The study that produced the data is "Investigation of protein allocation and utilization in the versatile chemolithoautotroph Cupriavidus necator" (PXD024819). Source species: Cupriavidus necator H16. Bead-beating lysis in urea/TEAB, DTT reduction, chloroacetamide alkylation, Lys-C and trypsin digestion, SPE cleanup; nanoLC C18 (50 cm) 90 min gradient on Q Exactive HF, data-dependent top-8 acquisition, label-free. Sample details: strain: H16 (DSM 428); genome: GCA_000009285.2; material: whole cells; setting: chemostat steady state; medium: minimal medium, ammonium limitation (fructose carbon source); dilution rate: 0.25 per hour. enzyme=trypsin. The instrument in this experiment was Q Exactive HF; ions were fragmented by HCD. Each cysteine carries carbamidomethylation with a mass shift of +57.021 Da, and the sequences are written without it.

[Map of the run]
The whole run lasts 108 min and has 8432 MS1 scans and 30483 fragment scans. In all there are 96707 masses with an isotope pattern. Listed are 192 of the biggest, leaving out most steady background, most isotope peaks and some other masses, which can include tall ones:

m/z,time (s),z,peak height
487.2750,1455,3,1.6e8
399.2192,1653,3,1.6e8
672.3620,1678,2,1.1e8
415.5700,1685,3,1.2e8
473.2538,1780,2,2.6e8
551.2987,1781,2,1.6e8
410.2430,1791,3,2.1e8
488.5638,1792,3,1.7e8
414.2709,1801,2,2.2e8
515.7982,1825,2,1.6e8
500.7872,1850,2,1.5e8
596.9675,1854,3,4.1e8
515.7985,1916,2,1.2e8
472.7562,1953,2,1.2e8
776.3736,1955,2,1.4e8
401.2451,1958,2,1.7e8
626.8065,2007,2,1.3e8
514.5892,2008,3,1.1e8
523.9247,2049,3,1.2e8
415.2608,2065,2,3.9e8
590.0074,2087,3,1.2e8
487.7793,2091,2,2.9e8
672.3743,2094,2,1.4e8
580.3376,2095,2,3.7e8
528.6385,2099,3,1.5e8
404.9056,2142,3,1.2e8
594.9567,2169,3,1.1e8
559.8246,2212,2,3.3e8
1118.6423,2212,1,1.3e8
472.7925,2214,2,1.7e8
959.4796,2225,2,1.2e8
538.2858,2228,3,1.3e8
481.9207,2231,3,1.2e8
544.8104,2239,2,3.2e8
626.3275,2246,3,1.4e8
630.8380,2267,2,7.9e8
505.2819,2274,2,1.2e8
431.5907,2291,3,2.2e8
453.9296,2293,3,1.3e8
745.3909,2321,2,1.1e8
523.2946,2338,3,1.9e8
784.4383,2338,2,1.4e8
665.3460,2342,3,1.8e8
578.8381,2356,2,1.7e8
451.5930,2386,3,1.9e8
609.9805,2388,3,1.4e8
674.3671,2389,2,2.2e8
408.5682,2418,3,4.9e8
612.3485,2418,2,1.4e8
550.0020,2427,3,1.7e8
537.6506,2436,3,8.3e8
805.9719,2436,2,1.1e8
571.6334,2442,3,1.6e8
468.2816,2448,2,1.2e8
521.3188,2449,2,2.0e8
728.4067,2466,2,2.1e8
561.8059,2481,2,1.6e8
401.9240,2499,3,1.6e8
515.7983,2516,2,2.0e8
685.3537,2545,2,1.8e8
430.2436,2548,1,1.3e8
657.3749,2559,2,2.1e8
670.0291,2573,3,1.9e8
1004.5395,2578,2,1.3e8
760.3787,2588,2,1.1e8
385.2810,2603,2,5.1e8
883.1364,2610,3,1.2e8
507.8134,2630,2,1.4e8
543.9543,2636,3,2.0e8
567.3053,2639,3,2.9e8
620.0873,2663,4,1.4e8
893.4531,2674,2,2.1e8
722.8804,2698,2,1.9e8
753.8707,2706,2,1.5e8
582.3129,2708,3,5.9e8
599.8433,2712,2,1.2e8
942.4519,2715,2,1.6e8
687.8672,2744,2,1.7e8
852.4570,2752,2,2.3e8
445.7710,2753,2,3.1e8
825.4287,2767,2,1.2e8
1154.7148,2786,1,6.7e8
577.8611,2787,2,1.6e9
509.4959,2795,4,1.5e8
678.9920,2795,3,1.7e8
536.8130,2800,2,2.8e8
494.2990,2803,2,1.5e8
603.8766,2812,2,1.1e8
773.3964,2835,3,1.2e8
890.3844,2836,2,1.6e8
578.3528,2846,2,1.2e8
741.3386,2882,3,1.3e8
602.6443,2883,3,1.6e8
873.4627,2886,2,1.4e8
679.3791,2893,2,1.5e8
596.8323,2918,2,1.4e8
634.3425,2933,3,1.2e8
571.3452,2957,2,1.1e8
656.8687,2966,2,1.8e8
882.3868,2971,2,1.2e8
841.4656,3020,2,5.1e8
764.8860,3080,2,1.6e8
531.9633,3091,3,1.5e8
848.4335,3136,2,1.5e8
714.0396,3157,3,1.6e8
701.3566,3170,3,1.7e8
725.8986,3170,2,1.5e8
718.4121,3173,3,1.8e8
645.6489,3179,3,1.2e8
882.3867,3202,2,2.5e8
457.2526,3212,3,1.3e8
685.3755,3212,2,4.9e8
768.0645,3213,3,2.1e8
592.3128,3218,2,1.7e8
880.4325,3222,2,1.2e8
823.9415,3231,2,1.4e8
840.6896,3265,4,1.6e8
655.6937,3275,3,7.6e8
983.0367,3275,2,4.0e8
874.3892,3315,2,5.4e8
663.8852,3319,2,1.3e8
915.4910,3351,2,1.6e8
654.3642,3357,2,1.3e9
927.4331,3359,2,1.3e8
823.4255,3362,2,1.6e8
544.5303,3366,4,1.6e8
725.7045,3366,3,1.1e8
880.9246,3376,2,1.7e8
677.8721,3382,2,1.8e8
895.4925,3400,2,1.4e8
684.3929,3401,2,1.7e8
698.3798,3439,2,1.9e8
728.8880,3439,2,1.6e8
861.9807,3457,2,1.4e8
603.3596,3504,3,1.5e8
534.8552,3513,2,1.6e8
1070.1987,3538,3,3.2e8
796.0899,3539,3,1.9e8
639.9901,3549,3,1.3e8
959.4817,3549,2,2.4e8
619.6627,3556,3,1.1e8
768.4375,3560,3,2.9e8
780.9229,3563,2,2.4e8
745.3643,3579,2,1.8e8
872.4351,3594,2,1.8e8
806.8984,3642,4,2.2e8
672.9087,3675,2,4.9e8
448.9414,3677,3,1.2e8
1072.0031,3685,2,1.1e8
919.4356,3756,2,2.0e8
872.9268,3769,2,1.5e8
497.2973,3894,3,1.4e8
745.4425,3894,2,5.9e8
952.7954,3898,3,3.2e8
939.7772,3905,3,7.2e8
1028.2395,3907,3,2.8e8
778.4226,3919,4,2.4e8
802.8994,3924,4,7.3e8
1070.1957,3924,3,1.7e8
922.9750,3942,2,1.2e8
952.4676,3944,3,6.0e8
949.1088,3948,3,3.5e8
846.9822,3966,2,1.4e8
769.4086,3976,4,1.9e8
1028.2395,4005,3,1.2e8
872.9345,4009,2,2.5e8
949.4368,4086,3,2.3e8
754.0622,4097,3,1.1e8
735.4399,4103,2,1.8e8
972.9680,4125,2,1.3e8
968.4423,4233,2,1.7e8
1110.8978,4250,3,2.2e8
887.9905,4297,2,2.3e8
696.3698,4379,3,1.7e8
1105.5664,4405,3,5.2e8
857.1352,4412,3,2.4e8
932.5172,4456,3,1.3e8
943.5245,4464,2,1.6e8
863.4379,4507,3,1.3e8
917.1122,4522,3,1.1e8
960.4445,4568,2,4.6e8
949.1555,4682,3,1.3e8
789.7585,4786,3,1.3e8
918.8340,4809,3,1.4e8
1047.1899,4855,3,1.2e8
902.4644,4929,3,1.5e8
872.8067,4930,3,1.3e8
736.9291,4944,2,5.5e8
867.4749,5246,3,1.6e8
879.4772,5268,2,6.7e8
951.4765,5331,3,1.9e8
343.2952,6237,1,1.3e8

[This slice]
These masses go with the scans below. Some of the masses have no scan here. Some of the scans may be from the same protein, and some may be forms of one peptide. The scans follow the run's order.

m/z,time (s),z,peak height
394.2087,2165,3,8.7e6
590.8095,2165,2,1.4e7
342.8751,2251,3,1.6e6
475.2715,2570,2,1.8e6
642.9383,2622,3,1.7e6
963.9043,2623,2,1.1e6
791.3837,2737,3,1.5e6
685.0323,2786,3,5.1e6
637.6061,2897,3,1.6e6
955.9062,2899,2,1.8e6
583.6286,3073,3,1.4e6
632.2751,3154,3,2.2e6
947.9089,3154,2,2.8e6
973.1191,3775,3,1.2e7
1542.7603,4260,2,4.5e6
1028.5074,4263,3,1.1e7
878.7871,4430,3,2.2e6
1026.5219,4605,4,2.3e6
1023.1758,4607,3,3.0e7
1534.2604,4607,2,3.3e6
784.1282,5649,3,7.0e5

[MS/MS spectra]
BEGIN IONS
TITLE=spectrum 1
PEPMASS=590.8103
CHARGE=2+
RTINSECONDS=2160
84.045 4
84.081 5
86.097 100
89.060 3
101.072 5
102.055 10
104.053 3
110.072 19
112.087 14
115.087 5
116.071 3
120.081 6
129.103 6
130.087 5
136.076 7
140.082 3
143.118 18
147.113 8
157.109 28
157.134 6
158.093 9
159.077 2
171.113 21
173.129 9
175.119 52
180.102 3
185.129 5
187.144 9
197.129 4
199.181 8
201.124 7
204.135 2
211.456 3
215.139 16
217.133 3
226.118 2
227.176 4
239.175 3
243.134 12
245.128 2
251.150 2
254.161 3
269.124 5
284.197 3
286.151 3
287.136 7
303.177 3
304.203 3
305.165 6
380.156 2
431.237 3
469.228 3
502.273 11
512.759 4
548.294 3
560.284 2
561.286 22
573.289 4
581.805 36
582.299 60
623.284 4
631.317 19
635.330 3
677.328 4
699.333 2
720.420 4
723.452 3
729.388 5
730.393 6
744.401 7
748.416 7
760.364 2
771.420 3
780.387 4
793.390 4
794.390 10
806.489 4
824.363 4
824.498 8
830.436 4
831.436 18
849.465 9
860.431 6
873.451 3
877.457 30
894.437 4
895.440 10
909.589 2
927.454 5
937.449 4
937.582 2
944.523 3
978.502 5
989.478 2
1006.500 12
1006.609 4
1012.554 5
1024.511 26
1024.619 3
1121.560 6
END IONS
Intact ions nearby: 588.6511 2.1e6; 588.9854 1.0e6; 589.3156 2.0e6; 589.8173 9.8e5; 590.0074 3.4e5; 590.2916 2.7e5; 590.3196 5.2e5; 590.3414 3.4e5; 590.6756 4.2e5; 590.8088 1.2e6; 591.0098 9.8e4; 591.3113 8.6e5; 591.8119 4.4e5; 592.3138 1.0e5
Ranking:
- RPFFSLEER (prob. 99%)
Source protein: Phosphopantetheine adenylyltransferase (coaD, Q0KEQ3)
Matched peaks:
Imm-L/I	86.10
parent-NH3^2	582.30
y1	175.12
parent-H2O^2	581.81
b7	877.46
y1-H2O	157.11
y8	1024.51
internal LE-CO	215.14
Imm-R-NH3	112.09
internal LE	243.13
b8	1006.50
Imm-E	102.06
a7	849.47
internal SL-CO	173.13
y1-NH3	158.09
y2-NH3	287.14
internal SL	201.12
b6	748.42
Imm-F	120.08
b7-NH3	860.43
a8	978.50
y7	927.45
Imm-E-H2O	84.05
a6	720.42
y6	780.39
y8^2	512.76
y2-H2O	286.15
b5	635.33
b4	548.29
b2	254.16
internal PF-CO	217.13
b8-NH3	989.48
internal PF	245.13
Another precursor seems to contribute: LLARPTATLSLEAQQR (3+, m/z 590.01): b2 227.18, y2 303.18, y3 431.24, y4 502.27, y5 631.32, b7 723.45, y6 744.40, b8 824.50, y7 831.44, b9 937.58, b10 1024.62

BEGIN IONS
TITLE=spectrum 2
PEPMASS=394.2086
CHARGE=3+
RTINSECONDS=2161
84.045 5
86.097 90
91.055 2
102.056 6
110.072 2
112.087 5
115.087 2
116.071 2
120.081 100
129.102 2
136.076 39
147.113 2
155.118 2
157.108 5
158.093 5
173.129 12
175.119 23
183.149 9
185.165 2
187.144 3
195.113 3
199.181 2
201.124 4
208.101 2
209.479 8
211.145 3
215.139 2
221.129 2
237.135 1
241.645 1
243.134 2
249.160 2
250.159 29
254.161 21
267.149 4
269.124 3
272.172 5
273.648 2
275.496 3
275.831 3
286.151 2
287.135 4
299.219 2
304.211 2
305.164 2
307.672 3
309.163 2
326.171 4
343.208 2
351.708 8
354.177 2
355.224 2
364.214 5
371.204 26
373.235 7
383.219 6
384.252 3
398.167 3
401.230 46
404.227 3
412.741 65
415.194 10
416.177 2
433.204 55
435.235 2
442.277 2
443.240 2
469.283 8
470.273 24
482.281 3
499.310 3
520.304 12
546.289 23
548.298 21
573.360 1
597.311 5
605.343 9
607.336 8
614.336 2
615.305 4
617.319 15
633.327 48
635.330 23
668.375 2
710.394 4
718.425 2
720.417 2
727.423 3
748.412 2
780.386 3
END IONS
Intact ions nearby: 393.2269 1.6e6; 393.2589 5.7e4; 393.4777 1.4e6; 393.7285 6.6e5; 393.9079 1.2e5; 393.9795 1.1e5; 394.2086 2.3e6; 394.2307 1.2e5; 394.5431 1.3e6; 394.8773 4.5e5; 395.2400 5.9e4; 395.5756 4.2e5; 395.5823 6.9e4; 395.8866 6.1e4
The same neutral mass as scan 1, at another charge and at about the same time. Recurring here: that scan's b2, b4, b5, b6, y1 and y6.
Ranking:
- RPFFSLEER (prob. 99%)
Source protein: Phosphopantetheine adenylyltransferase (coaD, Q0KEQ3)
Matched peaks:
Imm-F	120.08
Imm-L/I	86.10
y3	433.20
y5	633.33
b3	401.23
y1	175.12
y4	546.29
b5	635.33
b2	254.16
b4	548.30
b5-H2O	617.32
a4	520.30
internal SL-CO	173.13
y3-H2O	415.19
a5	607.34
a3	373.24
b3-H2O	383.22
Imm-E	102.06
y1-NH3	158.09
Imm-R-NH3	112.09
Imm-E-H2O	84.05
y1-H2O	157.11
y5-H2O	615.31
y2-NH3	287.14
internal SL	201.12
y6	780.39
y2-H2O	286.15
y4^2	273.65
y3-H2O^2	208.10
internal LE	243.13
b5-H2O^2	309.16
a6	720.42
b6	748.41
y3-NH3	416.18
internal LE-CO	215.14
b2-NH3	237.14

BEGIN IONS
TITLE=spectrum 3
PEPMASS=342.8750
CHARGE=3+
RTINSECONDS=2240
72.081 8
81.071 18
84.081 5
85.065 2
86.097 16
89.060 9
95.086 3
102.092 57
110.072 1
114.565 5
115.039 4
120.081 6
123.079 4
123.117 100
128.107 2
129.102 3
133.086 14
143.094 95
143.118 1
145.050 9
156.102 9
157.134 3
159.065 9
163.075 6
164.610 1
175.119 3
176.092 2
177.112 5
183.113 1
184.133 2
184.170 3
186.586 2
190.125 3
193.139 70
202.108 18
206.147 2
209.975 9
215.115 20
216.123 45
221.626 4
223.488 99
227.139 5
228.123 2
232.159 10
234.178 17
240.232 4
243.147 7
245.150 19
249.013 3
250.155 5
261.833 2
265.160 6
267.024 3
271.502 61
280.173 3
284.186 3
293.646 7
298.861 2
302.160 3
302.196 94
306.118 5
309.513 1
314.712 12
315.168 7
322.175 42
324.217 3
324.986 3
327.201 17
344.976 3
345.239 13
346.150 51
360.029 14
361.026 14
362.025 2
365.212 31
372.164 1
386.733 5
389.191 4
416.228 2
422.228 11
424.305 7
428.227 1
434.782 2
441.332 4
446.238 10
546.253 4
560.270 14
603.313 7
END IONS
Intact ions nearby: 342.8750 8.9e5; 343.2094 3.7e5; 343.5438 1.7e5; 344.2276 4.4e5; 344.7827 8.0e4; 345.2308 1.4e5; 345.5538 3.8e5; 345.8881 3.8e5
Ranking: no reliable match

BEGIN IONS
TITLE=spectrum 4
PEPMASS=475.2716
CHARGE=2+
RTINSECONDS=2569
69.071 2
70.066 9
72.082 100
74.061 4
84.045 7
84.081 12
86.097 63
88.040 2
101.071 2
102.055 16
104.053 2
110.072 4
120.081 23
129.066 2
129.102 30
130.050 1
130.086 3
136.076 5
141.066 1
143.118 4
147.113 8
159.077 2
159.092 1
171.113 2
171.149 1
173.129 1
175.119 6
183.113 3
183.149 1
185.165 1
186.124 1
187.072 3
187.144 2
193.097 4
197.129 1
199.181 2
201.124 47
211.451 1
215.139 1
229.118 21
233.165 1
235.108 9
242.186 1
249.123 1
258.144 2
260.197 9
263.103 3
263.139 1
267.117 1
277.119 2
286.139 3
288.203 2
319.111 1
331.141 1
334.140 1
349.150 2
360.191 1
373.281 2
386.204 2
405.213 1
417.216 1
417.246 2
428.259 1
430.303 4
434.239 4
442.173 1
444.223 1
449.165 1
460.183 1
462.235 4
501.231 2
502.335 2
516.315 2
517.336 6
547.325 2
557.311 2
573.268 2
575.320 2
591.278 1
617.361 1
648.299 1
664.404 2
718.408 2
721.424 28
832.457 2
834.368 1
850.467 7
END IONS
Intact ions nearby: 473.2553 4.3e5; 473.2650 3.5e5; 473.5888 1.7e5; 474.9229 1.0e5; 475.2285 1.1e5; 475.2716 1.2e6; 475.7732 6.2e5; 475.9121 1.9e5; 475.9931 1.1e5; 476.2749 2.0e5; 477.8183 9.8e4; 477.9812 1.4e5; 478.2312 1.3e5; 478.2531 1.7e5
Ranking:
- VEGFSGLLK (prob. 99%)
Source protein: Phosphopantetheine adenylyltransferase (coaD, Q0KEQ3)
Matched peaks:
Imm-V	72.08
Imm-L/I	86.10
a2	201.12
y1-H2O	129.10
y7	721.42
Imm-F	120.08
b2	229.12
Imm-E	102.06
Imm-K-NH3	84.08
internal FS	235.11
y2	260.20
y1	147.11
y8	850.47
Imm-E-H2O	84.05
y5	517.34
y4	430.30
internal GL-CO	143.12
y1-NH3	130.09
internal EG	187.07
b3	286.14
y8-H2O	832.46
internal EG-CO	159.08
y6	664.40
a3	258.14
y3	373.28
internal GL	171.11
internal GFSG	349.15
y2-H2O	242.19
internal EGF	334.14
internal FSGL	405.21

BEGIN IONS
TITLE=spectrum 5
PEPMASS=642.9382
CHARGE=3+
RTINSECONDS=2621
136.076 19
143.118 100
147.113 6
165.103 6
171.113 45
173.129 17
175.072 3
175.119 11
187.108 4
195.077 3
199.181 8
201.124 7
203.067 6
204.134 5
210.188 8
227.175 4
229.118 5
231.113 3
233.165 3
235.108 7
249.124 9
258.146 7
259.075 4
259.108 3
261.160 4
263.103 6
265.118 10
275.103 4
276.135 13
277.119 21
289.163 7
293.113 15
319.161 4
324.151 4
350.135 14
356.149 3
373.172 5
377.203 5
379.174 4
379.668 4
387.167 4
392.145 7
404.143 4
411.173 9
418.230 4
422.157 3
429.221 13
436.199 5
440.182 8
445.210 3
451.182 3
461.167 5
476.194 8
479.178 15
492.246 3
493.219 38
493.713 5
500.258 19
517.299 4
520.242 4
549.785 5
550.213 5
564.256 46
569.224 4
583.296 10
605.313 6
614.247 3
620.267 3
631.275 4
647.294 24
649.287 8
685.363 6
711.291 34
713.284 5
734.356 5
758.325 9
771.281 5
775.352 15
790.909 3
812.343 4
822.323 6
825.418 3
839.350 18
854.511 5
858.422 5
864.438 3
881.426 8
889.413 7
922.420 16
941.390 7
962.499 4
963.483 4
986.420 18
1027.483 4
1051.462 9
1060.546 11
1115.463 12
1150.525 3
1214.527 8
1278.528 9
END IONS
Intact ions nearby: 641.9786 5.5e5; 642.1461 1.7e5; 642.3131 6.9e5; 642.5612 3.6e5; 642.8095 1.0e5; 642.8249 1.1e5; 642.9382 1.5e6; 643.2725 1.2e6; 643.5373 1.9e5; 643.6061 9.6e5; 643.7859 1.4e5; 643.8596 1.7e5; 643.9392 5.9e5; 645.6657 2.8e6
Ranking:
- AVSDFEYEFQM(ox)AGM(ox)NR (prob. 99%)
Source protein: Phosphopantetheine adenylyltransferase (coaD, Q0KEQ3)
Matched peaks:
a2	143.12
y5	564.26
b2	171.11
y4	493.22
y6	711.29
y6-CH4SO	647.29
internal FE	277.12
Imm-Y	136.08
y5-CH4SO	500.26
y8	986.42
y7	839.35
y8-CH4SO	922.42
y7-CH4SO	775.35
internal SDFE	479.18
internal EY	293.11
internal SDF	350.14
y4-CH4SO	429.22
internal FQ	276.14
y9	1115.46
y1	175.12
internal EY-CO	265.12
y9-CH4SO	1051.46
internal FE-CO	249.12
y10	1278.53
y10-CH4SO	1214.53
b6	649.29
y4-NH3	476.19
internal FEY	440.18
internal DFE	392.15
b8	941.39
y2	289.16
b3	258.15
internal DF-CO	235.11
internal DF	263.10
y7-NH3	822.32
internal SD	203.07
y3	436.20
b4	373.17
y8^2	493.71
internal EY-H2O	275.10
internal EYE-H2O	404.14
y6-CH4SO^2	324.15
b7	812.34
internal FEYE	569.22
b6-H2O	631.28
internal VS	187.11
b5	520.24
internal EYE	422.16
y6^2	356.15
a5	492.25
internal FE-H2O	259.11
internal SD-CO	175.07

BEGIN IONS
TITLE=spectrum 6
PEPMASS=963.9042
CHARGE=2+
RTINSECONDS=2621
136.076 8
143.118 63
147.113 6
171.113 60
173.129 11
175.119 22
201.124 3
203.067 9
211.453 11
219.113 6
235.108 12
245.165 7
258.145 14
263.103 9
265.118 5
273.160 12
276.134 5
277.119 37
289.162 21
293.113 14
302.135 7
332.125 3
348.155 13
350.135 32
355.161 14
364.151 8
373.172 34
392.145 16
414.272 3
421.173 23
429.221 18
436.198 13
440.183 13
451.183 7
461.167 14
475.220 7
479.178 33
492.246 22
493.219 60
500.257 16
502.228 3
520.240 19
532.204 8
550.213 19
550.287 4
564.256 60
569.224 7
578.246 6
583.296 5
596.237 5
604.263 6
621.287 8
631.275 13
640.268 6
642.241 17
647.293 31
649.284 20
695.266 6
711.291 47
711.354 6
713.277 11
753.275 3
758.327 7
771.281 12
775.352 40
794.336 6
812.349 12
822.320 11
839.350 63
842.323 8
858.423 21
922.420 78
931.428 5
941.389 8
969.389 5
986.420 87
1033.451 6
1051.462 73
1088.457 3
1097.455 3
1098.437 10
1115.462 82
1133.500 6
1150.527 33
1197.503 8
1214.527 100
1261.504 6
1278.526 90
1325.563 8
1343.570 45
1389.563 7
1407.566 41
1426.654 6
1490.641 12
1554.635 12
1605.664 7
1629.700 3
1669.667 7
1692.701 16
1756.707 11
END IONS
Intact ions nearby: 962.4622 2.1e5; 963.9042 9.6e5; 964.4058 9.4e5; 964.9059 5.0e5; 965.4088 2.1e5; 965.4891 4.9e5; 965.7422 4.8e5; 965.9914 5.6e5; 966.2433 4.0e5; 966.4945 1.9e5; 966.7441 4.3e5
Same neutral mass as scan 5, in a different charge state and at about the same time. Recurring here: that scan's y3, y4, y5, y6, y7, y8, y9 and y10.
Ranking:
- AVSDFEYEFQM(ox)AGM(ox)NR (prob. 99%)
Source protein: Phosphopantetheine adenylyltransferase (coaD, Q0KEQ3)
Matched peaks:
y10-CH4SO	1214.53
y10	1278.53
y8	986.42
y9	1115.46
y8-CH4SO	922.42
y9-CH4SO	1051.46
a2	143.12
y7	839.35
y5	564.26
b2	171.11
y4	493.22
y6	711.29
y11-CH4SO	1343.57
y11	1407.57
y7-CH4SO	775.35
internal FE	277.12
b4	373.17
internal SDFE	479.18
internal SDF	350.14
y6-CH4SO	647.29
y1	175.12
a5	492.25
y2	289.16
b6	649.28
b5	520.24
y4-CH4SO	429.22
internal DFE	392.15
y5-CH4SO	500.26
y14-CH4SO	1692.70
b3	258.15
internal EY	293.11
b4-H2O	355.16
y3	436.20
b6-H2O	631.28
internal FEY	440.18
y12-CH4SO	1490.64
y12	1554.64
b7	812.35
internal DF-CO	235.11
y14	1756.71
y7-NH3	822.32
y9-NH3	1098.44
internal SD	203.07
internal DF	263.10
b8	941.39
Imm-Y	136.08
a6	621.29
y13-CH4SO	1605.66
y11-H2O	1389.56
y13	1669.67
internal VSD	302.14
internal FEYE	569.22
y10-NH3	1261.50
b7-H2O	794.34
y8-NH3	969.39
internal FQ	276.13
internal EY-CO	265.12
b9	1088.46
y9-H2O	1097.46
internal SDF-H2O	332.13
b5-H2O	502.23

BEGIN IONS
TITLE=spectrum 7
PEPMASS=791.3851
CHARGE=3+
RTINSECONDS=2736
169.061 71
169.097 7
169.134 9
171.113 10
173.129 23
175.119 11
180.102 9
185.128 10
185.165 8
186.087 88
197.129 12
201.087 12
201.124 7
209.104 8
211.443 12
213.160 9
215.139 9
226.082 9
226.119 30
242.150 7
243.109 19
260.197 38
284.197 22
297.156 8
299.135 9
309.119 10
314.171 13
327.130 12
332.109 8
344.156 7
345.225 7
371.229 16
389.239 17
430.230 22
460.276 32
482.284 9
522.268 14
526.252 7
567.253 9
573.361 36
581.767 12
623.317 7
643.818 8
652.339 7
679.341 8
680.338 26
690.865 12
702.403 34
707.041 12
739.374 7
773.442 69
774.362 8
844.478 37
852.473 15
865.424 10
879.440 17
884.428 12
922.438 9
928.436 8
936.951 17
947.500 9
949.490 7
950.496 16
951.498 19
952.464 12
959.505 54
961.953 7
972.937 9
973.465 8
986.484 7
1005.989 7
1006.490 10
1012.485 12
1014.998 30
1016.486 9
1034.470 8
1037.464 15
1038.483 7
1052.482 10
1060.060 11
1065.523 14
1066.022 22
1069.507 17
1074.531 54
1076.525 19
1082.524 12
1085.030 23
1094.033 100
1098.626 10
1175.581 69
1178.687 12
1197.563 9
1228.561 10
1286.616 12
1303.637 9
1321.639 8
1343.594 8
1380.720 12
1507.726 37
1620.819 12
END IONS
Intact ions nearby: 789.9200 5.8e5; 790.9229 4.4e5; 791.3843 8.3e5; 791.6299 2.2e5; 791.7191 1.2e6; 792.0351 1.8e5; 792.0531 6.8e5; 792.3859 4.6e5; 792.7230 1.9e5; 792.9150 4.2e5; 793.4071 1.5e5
Ranking:
- GQGTGVDHLGFQTDDAAELAELK (prob. 99%)
Source protein: Glyoxalase/bleomycin resistance/dioxygenase family protein (H16_A2179, Q0K9P5)
Matched peaks:
y21^2	1094.03
b2	186.09
b2-NH3	169.06
y7	773.44
y11	1175.58
y10	1074.53
y9	959.51
y2	260.20
y8	844.48
y14	1507.73
y5	573.36
y6	702.40
y4	460.28
y19^2	1015.00
y21-H2O^2	1085.03
y20^2 13C	1066.02
b3	243.11
y16^2	879.44
b11	1069.51
y17^2	936.95
y3	389.24
y3-H2O	371.23
y20^2	1065.52
internal AEL	314.17
y12-NH3	1286.62
y15	1620.82
b4-NH3	327.13
internal AE	201.09
internal LG	171.11
y19-NH3^2	1006.49
b9	865.42
b11-NH3	1052.48
internal LA	185.13
b3-NH3	226.08
b12	1197.56
b10	922.44
y12	1303.64
y17-NH3^2	928.44
internal TDD	332.11
b4	344.16
y18^2	986.48
b11-H2O^2	526.25
y19-H2O^2	1005.99

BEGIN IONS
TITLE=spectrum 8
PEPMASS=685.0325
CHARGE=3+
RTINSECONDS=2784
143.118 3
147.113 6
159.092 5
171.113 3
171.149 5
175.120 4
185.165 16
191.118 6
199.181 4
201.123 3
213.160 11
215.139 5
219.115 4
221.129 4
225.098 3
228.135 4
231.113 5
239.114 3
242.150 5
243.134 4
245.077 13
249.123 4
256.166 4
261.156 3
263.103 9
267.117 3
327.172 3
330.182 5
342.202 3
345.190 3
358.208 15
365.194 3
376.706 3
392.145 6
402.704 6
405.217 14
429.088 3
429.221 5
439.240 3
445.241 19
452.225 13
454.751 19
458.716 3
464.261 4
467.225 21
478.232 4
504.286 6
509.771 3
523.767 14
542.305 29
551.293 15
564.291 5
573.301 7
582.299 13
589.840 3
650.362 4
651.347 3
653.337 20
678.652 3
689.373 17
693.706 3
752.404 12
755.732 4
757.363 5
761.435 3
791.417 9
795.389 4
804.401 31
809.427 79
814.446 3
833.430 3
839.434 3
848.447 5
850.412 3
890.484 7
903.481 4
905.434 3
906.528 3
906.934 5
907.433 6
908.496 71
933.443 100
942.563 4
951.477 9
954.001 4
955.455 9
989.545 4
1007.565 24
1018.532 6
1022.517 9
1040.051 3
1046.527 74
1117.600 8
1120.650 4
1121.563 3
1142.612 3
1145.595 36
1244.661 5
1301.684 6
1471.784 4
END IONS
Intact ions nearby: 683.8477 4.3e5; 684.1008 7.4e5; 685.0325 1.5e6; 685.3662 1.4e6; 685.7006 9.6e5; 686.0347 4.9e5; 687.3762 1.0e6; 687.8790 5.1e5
Ranking:
- RASNIFDELVVGVAHSPNK (prob. 99%)
Source protein: Phosphopantetheine adenylyltransferase (coaD, Q0KEQ3)
Matched peaks:
b8	933.44
y8	809.43
b9	1046.53
y9	908.50
b10	1145.60
b7	804.40
b5	542.31
y10	1007.57
b8^2	467.23
y6	653.34
y9^2	454.75
y4	445.24
b6	689.37
internal LV-CO	185.17
y3	358.21
y8^2	405.22
b9^2	523.77
y5	582.30
internal DE	245.08
y7	752.40
internal LV	213.16
internal FD	263.10
y8-H2O	791.42
a10	1117.60
b10^2	573.30
y9-H2O	890.48
b7^2	402.70
a9	1018.53
y1	147.11
b12	1301.68
internal FDE	392.15
y10^2	504.29
b4	429.22
b11	1244.66
b16^2	848.45
y5-H2O	564.29
internal EL-CO	215.14
b14	1471.78
internal VVG	256.17
y10-H2O	989.55
b18^2	954.00
internal NI	228.14
y11	1120.65
internal EL	243.13
internal ELV	342.20
b6^2	345.19
b16-H2O^2	839.43
y6^2	327.17
internal HS	225.10
y7^2	376.71
y2	261.16
b12^2	651.35
internal VA	171.11
internal GVAH	365.19
b8-NH3^2	458.72
internal VA-CO	143.12

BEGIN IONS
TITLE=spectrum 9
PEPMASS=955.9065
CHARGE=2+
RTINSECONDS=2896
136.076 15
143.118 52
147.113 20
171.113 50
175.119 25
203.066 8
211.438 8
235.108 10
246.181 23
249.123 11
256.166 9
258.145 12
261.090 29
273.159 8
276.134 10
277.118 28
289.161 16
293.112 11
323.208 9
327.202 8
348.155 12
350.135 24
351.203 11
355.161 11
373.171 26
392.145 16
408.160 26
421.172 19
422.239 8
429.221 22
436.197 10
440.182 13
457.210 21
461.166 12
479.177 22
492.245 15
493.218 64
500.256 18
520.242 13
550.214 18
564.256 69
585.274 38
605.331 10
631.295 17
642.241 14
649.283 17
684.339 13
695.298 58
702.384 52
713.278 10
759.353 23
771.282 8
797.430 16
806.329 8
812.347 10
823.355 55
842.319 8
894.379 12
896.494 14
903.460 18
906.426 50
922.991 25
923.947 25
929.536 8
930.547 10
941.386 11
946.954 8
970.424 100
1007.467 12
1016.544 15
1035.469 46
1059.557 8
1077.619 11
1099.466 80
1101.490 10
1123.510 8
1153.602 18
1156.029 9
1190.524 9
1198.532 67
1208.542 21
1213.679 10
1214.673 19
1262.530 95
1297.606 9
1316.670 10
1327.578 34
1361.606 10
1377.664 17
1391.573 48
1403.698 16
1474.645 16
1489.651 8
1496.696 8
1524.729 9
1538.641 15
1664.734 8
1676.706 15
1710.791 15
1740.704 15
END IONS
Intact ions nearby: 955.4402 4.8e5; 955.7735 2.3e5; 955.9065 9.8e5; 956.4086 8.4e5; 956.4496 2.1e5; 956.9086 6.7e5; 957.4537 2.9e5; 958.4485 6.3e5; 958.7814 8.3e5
Against scan 5, this peptide measures about 15.99 Da lighter. Shared peaks include scan 5's b6, b7, b8, y1, y2, y3, y4 and y5. Shifted by that mass: scan 5's y6 to 695.30, y7 to 823.36, y8 to 970.42, y9 to 1099.47, y10 to 1262.53.
Ranking:
- AVSDFEYEFQMAGM(ox)NR (prob. 99%)
Source protein: Phosphopantetheine adenylyltransferase (coaD, Q0KEQ3)
Matched peaks:
y8	970.42
y10	1262.53
y9	1099.47
y5	564.26
y10-CH4SO	1198.53
y4	493.22
y6	695.30
y7	823.36
a2	143.12
b2	171.11
y8-CH4SO	906.43
y11	1391.57
y9-CH4SO	1035.47
y11-CH4SO	1327.58
internal FE	277.12
b4	373.17
y1	175.12
internal SDF	350.14
y7-CH4SO	759.35
internal SDFE	479.18
y4-CH4SO	429.22
y5-CH4SO	500.26
y6-CH4SO	631.30
b6	649.28
y12-CH4SO	1474.65
y2	289.16
internal DFE	392.15
y14	1740.70
a5	492.25
y12	1538.64
Imm-Y	136.08
y14-CH4SO	1676.71
internal FEY	440.18
b5	520.24
b3	258.15
internal EY	293.11
internal FE-CO	249.12
b4-H2O	355.16
b8	941.39
internal FQ	276.13
y3	436.20
b7	812.35
internal SD	203.07
y7-NH3	806.33

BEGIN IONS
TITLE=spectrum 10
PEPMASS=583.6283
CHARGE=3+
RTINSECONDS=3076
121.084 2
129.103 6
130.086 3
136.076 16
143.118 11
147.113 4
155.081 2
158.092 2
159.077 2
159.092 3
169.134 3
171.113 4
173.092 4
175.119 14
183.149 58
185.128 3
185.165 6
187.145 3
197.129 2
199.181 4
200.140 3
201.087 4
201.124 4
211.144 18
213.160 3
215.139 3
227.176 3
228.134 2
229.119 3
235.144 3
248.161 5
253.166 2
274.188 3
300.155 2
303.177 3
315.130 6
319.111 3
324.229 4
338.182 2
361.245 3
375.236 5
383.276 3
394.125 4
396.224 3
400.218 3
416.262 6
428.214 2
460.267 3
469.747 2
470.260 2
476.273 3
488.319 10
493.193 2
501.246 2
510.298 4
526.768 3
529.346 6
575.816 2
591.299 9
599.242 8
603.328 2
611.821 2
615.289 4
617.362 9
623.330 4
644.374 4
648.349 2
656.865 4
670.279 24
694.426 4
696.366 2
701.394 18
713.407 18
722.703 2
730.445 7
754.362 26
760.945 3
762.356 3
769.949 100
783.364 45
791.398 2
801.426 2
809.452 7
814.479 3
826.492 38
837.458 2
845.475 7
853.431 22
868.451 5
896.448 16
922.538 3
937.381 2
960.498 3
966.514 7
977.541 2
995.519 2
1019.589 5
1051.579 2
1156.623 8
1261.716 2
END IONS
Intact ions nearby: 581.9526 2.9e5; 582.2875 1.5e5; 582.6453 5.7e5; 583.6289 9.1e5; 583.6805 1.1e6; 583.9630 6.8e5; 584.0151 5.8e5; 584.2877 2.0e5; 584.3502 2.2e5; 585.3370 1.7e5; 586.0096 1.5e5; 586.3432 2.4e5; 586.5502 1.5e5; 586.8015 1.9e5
Ranking: unassigned

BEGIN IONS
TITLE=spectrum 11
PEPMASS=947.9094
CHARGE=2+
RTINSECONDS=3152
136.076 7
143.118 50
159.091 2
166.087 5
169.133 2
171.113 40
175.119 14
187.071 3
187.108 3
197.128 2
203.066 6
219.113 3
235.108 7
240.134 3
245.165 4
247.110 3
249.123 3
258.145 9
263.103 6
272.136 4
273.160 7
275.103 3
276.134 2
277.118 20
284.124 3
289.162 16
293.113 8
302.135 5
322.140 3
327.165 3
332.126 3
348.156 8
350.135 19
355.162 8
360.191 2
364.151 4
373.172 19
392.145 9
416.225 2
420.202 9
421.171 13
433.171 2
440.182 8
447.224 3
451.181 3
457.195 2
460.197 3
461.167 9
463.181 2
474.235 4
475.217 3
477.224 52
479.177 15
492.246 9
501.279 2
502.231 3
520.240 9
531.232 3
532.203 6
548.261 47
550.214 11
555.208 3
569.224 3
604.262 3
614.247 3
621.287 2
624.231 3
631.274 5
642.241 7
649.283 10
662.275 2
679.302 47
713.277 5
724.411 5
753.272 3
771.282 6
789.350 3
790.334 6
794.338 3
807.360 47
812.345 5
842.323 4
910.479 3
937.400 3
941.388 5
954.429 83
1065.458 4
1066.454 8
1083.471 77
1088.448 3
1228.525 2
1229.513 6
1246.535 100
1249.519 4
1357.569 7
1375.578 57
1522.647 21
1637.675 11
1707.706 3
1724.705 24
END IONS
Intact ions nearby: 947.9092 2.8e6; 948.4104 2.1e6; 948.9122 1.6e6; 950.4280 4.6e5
Relative to scan 9, the neutral mass is about 15.99 Da lighter. Recurring here: that scan's b3, b4, b5, b6, b7, b8, y1 and y2. Shifted by that mass: scan 9's y3 to 420.20, y4 to 477.22, y5 to 548.26, y6 to 679.30, y7 to 807.36.
Ranking:
- AVSDFEYEFQMAGMNR (prob. 99%)
Source protein: Phosphopantetheine adenylyltransferase (coaD, Q0KEQ3)
Matched peaks:
y10	1246.54
y8	954.43
y9	1083.47
y11	1375.58
y4	477.22
a2	143.12
y7	807.36
y6	679.30
y5	548.26
b2	171.11
y14	1724.71
y12	1522.65
internal FE	277.12
internal SDF	350.14
b4	373.17
y2	289.16
internal SDFE	479.18
y1	175.12
y13	1637.68
b6	649.28
b3	258.15
internal DFE	392.15
y3	420.20
a5	492.25
b5	520.24
internal EY	293.11
b4-H2O	355.16
internal FEY	440.18
y9-NH3	1066.45
y11-H2O	1357.57
internal DF-CO	235.11
Imm-Y	136.08
internal SD	203.07
y7-NH3	790.33
internal DF	263.10
y10-NH3	1229.51
b6-H2O	631.27
b7	812.35
b8	941.39
internal VSD	302.14
y9-H2O	1065.46
y2-NH3	272.14
internal FE-CO	249.12
b5-H2O	502.23
internal FEYE	569.22
y8-NH3	937.40
y4-NH3	460.20
internal VS	187.11
internal SDF-H2O	332.13
b7-H2O	794.34
b3-H2O	240.13
internal VSD-H2O	284.12
b9	1088.45
y5-NH3	531.23
internal EY-H2O	275.10
internal DFEY	555.21
a6	621.29
internal FQ	276.13
y10-H2O	1228.53
y6-NH3	662.28

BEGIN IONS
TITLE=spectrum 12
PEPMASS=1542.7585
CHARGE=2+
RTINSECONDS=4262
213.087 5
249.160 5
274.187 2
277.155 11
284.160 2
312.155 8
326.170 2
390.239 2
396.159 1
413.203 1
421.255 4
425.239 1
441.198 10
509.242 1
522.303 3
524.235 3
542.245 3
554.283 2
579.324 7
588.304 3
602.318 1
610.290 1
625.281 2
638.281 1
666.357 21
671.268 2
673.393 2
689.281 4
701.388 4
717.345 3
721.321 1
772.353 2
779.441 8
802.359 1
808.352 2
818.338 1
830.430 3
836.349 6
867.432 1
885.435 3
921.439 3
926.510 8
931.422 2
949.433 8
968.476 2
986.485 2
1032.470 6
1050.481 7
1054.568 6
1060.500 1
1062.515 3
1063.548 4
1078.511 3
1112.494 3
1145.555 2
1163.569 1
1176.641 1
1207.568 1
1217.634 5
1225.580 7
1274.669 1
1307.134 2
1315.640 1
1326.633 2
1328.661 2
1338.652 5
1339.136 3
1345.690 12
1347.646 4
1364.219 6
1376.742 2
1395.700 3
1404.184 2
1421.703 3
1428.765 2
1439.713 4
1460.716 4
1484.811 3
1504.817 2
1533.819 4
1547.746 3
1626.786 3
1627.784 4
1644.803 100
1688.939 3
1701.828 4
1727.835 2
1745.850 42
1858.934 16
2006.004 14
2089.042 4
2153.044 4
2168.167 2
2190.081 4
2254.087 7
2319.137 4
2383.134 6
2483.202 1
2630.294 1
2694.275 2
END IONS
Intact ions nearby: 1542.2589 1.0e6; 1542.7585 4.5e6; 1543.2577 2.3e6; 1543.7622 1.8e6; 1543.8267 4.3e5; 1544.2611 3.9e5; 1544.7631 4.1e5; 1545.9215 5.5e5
Ranking:
- YLLPDVETM(ox)FLTPSDQYQFISGTFVR picked at isotope +1 (prob. 99%)
Source protein: Phosphopantetheine adenylyltransferase (coaD, Q0KEQ3)
Matched peaks:
y14	1644.80
y15	1745.85
y6	666.36
y16	1858.93
y17	2006.00
y11	1345.69
b2	277.16
internal PDVE	441.20
y8	926.51
y7	779.44
internal PDV	312.16
b10	1225.58
y5	579.32
y19	2254.09
y9	1054.57
y20	2383.13
a2	249.16
y10	1217.63
internal PD	213.09
y23^2	1347.65
y19-CH4SO	2190.08
y18	2153.04
y3	421.26
y14-NH3	1627.78
internal PDVETM(ox)	689.28
b12	1439.71
b6	701.39
y12	1460.72
y20-CH4SO	2319.14
y18-CH4SO	2089.04
y23-NH3^2	1339.14
internal PDVET	542.25
b12-H2O	1421.70
b7	830.43
b9	1078.51
y14-H2O	1626.79
y13	1547.75
y4	522.30
b3	390.24
y23	2694.28
a6	673.39
internal LPD	326.17
y15-H2O	1727.84
y2	274.19
y11-NH3	1328.66
y24^2	1404.18
b10-H2O	1207.57
y23-CH4SO	2630.29
internal LPDV	425.24
internal TM(ox)FL	509.24
b9-H2O	1060.50
b5	602.32
y23-CH4SO^2	1315.64
internal TM(ox)F	396.16
b11-CH4SO	1274.67

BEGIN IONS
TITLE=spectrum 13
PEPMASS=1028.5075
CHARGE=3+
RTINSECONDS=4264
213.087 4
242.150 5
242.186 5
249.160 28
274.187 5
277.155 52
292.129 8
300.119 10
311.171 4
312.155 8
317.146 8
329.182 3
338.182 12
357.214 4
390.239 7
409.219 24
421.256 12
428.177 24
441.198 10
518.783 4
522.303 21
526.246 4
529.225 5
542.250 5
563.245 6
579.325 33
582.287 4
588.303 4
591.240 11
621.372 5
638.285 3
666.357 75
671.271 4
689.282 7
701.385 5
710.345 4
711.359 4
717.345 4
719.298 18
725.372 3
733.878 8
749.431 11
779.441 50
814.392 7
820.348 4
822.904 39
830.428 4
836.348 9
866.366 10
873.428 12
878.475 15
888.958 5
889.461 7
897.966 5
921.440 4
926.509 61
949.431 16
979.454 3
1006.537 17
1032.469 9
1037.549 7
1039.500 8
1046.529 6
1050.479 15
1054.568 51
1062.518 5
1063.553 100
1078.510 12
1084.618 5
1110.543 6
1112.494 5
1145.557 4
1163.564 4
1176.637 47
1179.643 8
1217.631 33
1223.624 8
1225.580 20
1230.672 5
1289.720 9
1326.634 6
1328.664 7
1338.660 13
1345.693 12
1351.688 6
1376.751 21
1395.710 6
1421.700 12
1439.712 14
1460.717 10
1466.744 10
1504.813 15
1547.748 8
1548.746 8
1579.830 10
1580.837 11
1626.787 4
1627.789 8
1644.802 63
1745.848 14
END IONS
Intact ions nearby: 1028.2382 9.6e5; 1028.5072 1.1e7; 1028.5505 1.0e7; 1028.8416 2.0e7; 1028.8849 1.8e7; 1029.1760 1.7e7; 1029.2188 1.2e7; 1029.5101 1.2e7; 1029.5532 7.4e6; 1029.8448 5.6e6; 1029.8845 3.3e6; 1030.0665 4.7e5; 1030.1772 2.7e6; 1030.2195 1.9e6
Ranking:
- YLLPDVETM(ox)FLTPSDQYQFISGTFVR (prob. 99%)
Source protein: Phosphopantetheine adenylyltransferase (coaD, Q0KEQ3)
Matched peaks:
y6	666.36
y14	1644.80
y8	926.51
b2	277.16
y9	1054.57
y7	779.44
y14^2	822.90
y10	1217.63
y5	579.33
a2	249.16
internal PSDQ	428.18
y4	522.30
b10	1225.58
internal PSDQYQ	719.30
b12	1439.71
y15	1745.85
b11	1338.66
b9	1078.51
y15^2	873.43
b12-H2O	1421.70
y11	1345.69
y3	421.26
internal PSDQY	591.24
internal PSD	300.12
y12	1460.72
internal PDVE	441.20
internal PDV	312.16
y14-NH3	1627.79
y13 13C	1548.75
y13	1547.75
internal QY	292.13
internal PDVETM(ox)	689.28
y9-NH3	1037.55
b3	390.24
y14-NH3^2	814.39
y11-NH3	1328.66
b6	701.39
y2	274.19
internal PDVET	542.25
y9-H2O^2	518.78
b7	830.43
y14-H2O	1626.79
internal PD	213.09
Another precursor seems to contribute: DLKPGAGGELQLTDAIQSLLGQEQVLAYR (3+, m/z 1028.55): y2 338.18, b3 357.21, y3 409.22, y5 621.37, y6 749.43, y7 878.48, y8 1006.54, y9 1063.55, y10 1176.64, b12 1179.64, y11 1289.72, y12 1376.75, b14 1395.71, b15 1466.74, y13 1504.81, b16 1579.83

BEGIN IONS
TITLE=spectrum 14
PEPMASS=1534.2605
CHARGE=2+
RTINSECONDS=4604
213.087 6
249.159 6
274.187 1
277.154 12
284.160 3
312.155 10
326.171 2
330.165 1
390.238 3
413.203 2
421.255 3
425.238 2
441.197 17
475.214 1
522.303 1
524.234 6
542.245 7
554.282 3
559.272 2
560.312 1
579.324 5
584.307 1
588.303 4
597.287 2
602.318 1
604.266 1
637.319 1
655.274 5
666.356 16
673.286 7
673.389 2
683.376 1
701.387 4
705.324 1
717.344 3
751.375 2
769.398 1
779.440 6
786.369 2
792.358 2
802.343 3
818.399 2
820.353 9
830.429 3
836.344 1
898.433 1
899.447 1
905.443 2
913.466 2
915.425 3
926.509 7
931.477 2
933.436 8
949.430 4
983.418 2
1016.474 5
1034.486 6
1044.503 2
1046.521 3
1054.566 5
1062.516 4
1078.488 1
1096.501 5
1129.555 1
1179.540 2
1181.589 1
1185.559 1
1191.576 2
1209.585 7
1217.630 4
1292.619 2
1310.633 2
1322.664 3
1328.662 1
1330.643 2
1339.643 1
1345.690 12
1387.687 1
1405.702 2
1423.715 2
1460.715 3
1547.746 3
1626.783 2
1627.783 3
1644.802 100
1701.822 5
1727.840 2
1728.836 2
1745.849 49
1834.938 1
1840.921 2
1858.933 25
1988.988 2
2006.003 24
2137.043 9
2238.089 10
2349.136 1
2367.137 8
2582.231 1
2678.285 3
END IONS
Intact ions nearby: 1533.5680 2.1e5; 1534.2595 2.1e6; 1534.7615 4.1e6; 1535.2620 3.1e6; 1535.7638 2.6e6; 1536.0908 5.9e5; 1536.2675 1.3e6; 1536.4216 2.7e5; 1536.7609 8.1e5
Relative to scan 13, the neutral mass is about 15.99 Da lighter. Shared peaks include that scan's y8, y9, y10, y11, y12, y13, y14 and y15. Shifted by that mass: scan 13's b9 to 1062.52, b10 to 1209.59, b11 to 1322.66, b12 to 1423.72.
Ranking:
- YLLPDVETMFLTPSDQYQFISGTFVR (prob. 99%)
Source protein: Phosphopantetheine adenylyltransferase (coaD, Q0KEQ3)
Matched peaks:
y14	1644.80
y15	1745.85
y16	1858.93
y17	2006.00
internal PDVE	441.20
y6	666.36
b2	277.15
y11	1345.69
internal PDV	312.16
y19	2238.09
y18	2137.04
y20	2367.14
internal PDVET	542.25
b10	1209.59
y8	926.51
internal PDVETM	673.29
a2	249.16
y7	779.44
internal PD	213.09
y5	579.32
y9	1054.57
b9	1062.52
b6	701.39
y10	1217.63
y13	1547.75
y14-NH3	1627.78
y23	2678.29
b11	1322.66
b3	390.24
b7	830.43
y3	421.26
y12	1460.72
y14-H2O	1626.78
y15-NH3	1728.84
b9-H2O	1044.50
a6	673.39
b8-H2O	913.47
b10-H2O	1191.58
b12	1423.72
y15-H2O	1727.84
b8	931.48
internal LPDV	425.24
internal LPD	326.17
b12-H2O	1405.70
y23-H2O^2	1330.64
y17-NH3	1988.99
y16-H2O	1840.92
y11-NH3	1328.66
y4	522.30
internal VET	330.17
y23^2	1339.64
y20-H2O	2349.14
y2	274.19
b5	602.32
b5-H2O	584.31
a10	1181.59
b6-H2O	683.38

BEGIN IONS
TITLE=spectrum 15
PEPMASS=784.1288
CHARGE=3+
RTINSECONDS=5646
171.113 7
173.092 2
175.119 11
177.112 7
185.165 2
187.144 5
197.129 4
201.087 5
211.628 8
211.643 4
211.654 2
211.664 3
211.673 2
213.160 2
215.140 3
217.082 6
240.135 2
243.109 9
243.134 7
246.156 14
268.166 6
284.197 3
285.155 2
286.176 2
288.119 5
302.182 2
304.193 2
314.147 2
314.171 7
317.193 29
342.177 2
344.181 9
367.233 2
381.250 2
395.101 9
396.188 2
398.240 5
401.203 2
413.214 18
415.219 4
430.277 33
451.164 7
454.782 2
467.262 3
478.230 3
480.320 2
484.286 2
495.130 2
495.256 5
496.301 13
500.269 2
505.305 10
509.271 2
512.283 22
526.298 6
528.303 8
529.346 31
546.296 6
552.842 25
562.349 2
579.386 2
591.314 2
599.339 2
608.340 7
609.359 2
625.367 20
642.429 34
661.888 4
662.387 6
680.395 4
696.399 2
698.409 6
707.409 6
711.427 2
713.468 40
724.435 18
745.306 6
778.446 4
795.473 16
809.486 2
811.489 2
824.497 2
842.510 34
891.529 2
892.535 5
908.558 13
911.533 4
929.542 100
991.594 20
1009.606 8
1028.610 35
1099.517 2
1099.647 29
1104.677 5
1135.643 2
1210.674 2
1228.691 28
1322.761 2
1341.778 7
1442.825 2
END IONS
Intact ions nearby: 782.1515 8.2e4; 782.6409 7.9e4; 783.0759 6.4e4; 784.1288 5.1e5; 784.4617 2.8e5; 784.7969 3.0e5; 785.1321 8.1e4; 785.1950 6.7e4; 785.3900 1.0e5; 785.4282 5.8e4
Ranking:
- VANQVIVALTIEAVSEALVLAAR (prob. 99%)
Source protein: 2-hydroxy-3-oxopropionate reductase (H16_B0941, Q0K2P2)
Matched peaks:
y9	929.54
y7	713.47
y10	1028.61
y8	842.51
y6	642.43
y4	430.28
y5	529.35
y3	317.19
y11	1099.65
y12	1228.69
b5	512.28
b10-H2O	991.59
b6	625.37
b7	724.44
b4	413.21
b8	795.47
y2	246.16
b9	908.56
y1	175.12
internal NQ	243.11
internal TIE	344.18
b10	1009.61
y13	1341.78
b6-NH3	608.34
internal IE	243.13
b2	171.11
internal IEA	314.17
internal SE	217.08
b7-NH3	707.41
y13-H2O^2	662.39
internal ALT-H2O	268.17
b11-H2O	1104.68
internal LT-CO	187.14
b5-NH3	495.26
internal SEA	288.12
internal EA	201.09
y9-H2O	911.53
internal TIEA	415.22
internal LT-H2O	197.13
internal IVA	284.20
internal LT	215.14
internal ANQ	314.15
b3	285.16
internal NQV	342.18
b4-NH3	396.19
b13	1322.76
y14	1442.83
a5	484.29
internal EA-CO	173.09
internal VI-CO	185.17
y8-H2O	824.50
b9-NH3	891.53
internal SEAL	401.20
internal VI	213.16
internal ALT	286.18
y12-H2O	1210.67

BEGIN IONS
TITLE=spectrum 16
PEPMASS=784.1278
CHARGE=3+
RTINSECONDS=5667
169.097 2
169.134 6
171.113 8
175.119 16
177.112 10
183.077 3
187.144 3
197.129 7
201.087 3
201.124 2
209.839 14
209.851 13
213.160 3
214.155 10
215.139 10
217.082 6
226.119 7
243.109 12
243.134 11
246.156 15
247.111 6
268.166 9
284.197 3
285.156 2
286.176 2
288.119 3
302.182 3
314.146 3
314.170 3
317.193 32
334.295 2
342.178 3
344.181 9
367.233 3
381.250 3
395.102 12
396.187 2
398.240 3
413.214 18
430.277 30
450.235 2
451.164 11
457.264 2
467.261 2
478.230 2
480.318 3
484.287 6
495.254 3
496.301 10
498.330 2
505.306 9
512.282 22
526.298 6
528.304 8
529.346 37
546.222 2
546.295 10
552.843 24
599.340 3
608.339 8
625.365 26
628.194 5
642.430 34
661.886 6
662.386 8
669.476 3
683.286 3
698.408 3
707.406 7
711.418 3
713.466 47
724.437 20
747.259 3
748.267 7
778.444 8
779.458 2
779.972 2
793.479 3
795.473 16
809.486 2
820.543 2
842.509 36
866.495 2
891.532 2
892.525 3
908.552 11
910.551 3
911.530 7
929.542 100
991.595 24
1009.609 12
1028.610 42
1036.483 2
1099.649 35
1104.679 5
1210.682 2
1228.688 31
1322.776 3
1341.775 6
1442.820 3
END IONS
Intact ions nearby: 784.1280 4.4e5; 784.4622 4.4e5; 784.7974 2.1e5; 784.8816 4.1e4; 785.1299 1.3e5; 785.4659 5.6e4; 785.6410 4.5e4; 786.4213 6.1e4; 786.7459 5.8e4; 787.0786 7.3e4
Same precursor as scan 15 and at about the same time. The peaks in common include that scan's y7, y8, y9, y10, y11, y12, y13 and y14.
Ranking:
- VANQVIVALTIEAVSEALVLAAR (prob. 99%)
Source protein: 2-hydroxy-3-oxopropionate reductase (H16_B0941, Q0K2P2)
Matched peaks:
y9	929.54
y7	713.47
y10	1028.61
y5	529.35
y8	842.51
y11	1099.65
y6	642.43
y3	317.19
y12	1228.69
y4	430.28
b6	625.37
b10-H2O	991.60
b5	512.28
b7	724.44
b4	413.21
b8	795.47
y1	175.12
y2	246.16
b10	1009.61
internal NQ	243.11
b9	908.55
internal IE	243.13
internal LT	215.14
internal TIE	344.18
internal ALT-H2O	268.17
y13-H2O^2	662.39
b2	171.11
b6-NH3	608.34
internal LT-H2O	197.13
y9-H2O	911.53
b7-NH3	707.41
internal SE	217.08
y13	1341.78
a5	484.29
b11-H2O	1104.68
internal EA	201.09
b5-NH3	495.25
internal IEA	314.17
internal ANQ	314.15
b13	1322.78
internal LT-CO	187.14
internal SEA	288.12
y14	1442.82
internal NQV	342.18
internal VI	213.16
internal EA-H2O	183.08
internal IVA	284.20
y12-H2O	1210.68
internal LTIE	457.26
b4-NH3	396.19
internal ALT	286.18
b3	285.16
b9-NH3	891.53

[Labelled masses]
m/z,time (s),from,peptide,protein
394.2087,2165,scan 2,RPFFSLEER,coaD
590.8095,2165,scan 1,RPFFSLEER,coaD
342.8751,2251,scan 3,unlabelled,-
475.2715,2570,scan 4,VEGFSGLLK,coaD
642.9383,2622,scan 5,AVSDFEYEFQM(ox)AGM(ox)NR,coaD
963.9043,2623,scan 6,AVSDFEYEFQM(ox)AGM(ox)NR,coaD
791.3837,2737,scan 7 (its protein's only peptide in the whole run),GQGTGVDHLGFQTDDAAELAELK,Glyoxalase/bleomycin resistance/dioxygenase family protein (Q0K9P5) (rests on one peptide)
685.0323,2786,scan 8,RASNIFDELVVGVAHSPNK,coaD
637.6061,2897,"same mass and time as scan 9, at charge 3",AVSDFEYEFQMAGM(ox)NR,coaD
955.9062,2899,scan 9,AVSDFEYEFQMAGM(ox)NR,coaD
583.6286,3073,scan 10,unlabelled,-
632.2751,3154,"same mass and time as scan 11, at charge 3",AVSDFEYEFQMAGMNR,coaD
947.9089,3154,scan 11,AVSDFEYEFQMAGMNR,coaD
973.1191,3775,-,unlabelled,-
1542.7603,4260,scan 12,YLLPDVETM(ox)FLTPSDQYQFISGTFVR picked at isotope +1,coaD
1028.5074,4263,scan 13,YLLPDVETM(ox)FLTPSDQYQFISGTFVR,coaD
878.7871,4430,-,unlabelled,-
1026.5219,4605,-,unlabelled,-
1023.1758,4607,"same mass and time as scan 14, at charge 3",YLLPDVETMFLTPSDQYQFISGTFVR,coaD
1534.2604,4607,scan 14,YLLPDVETMFLTPSDQYQFISGTFVR,coaD
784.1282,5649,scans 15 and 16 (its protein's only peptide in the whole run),VANQVIVALTIEAVSEALVLAAR,2-hydroxy-3-oxopropionate reductase (Q0K2P2) (rests on one peptide)

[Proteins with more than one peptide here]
- Scans 1, 2, 4, 5, 6, 8, 9, 11, 12, 13 and 14: 5 peptides of Phosphopantetheine adenylyltransferase (coaD, Q0KEQ3). These scans cover residues 23-50, 66-74 and 91-132 of its 161 residues.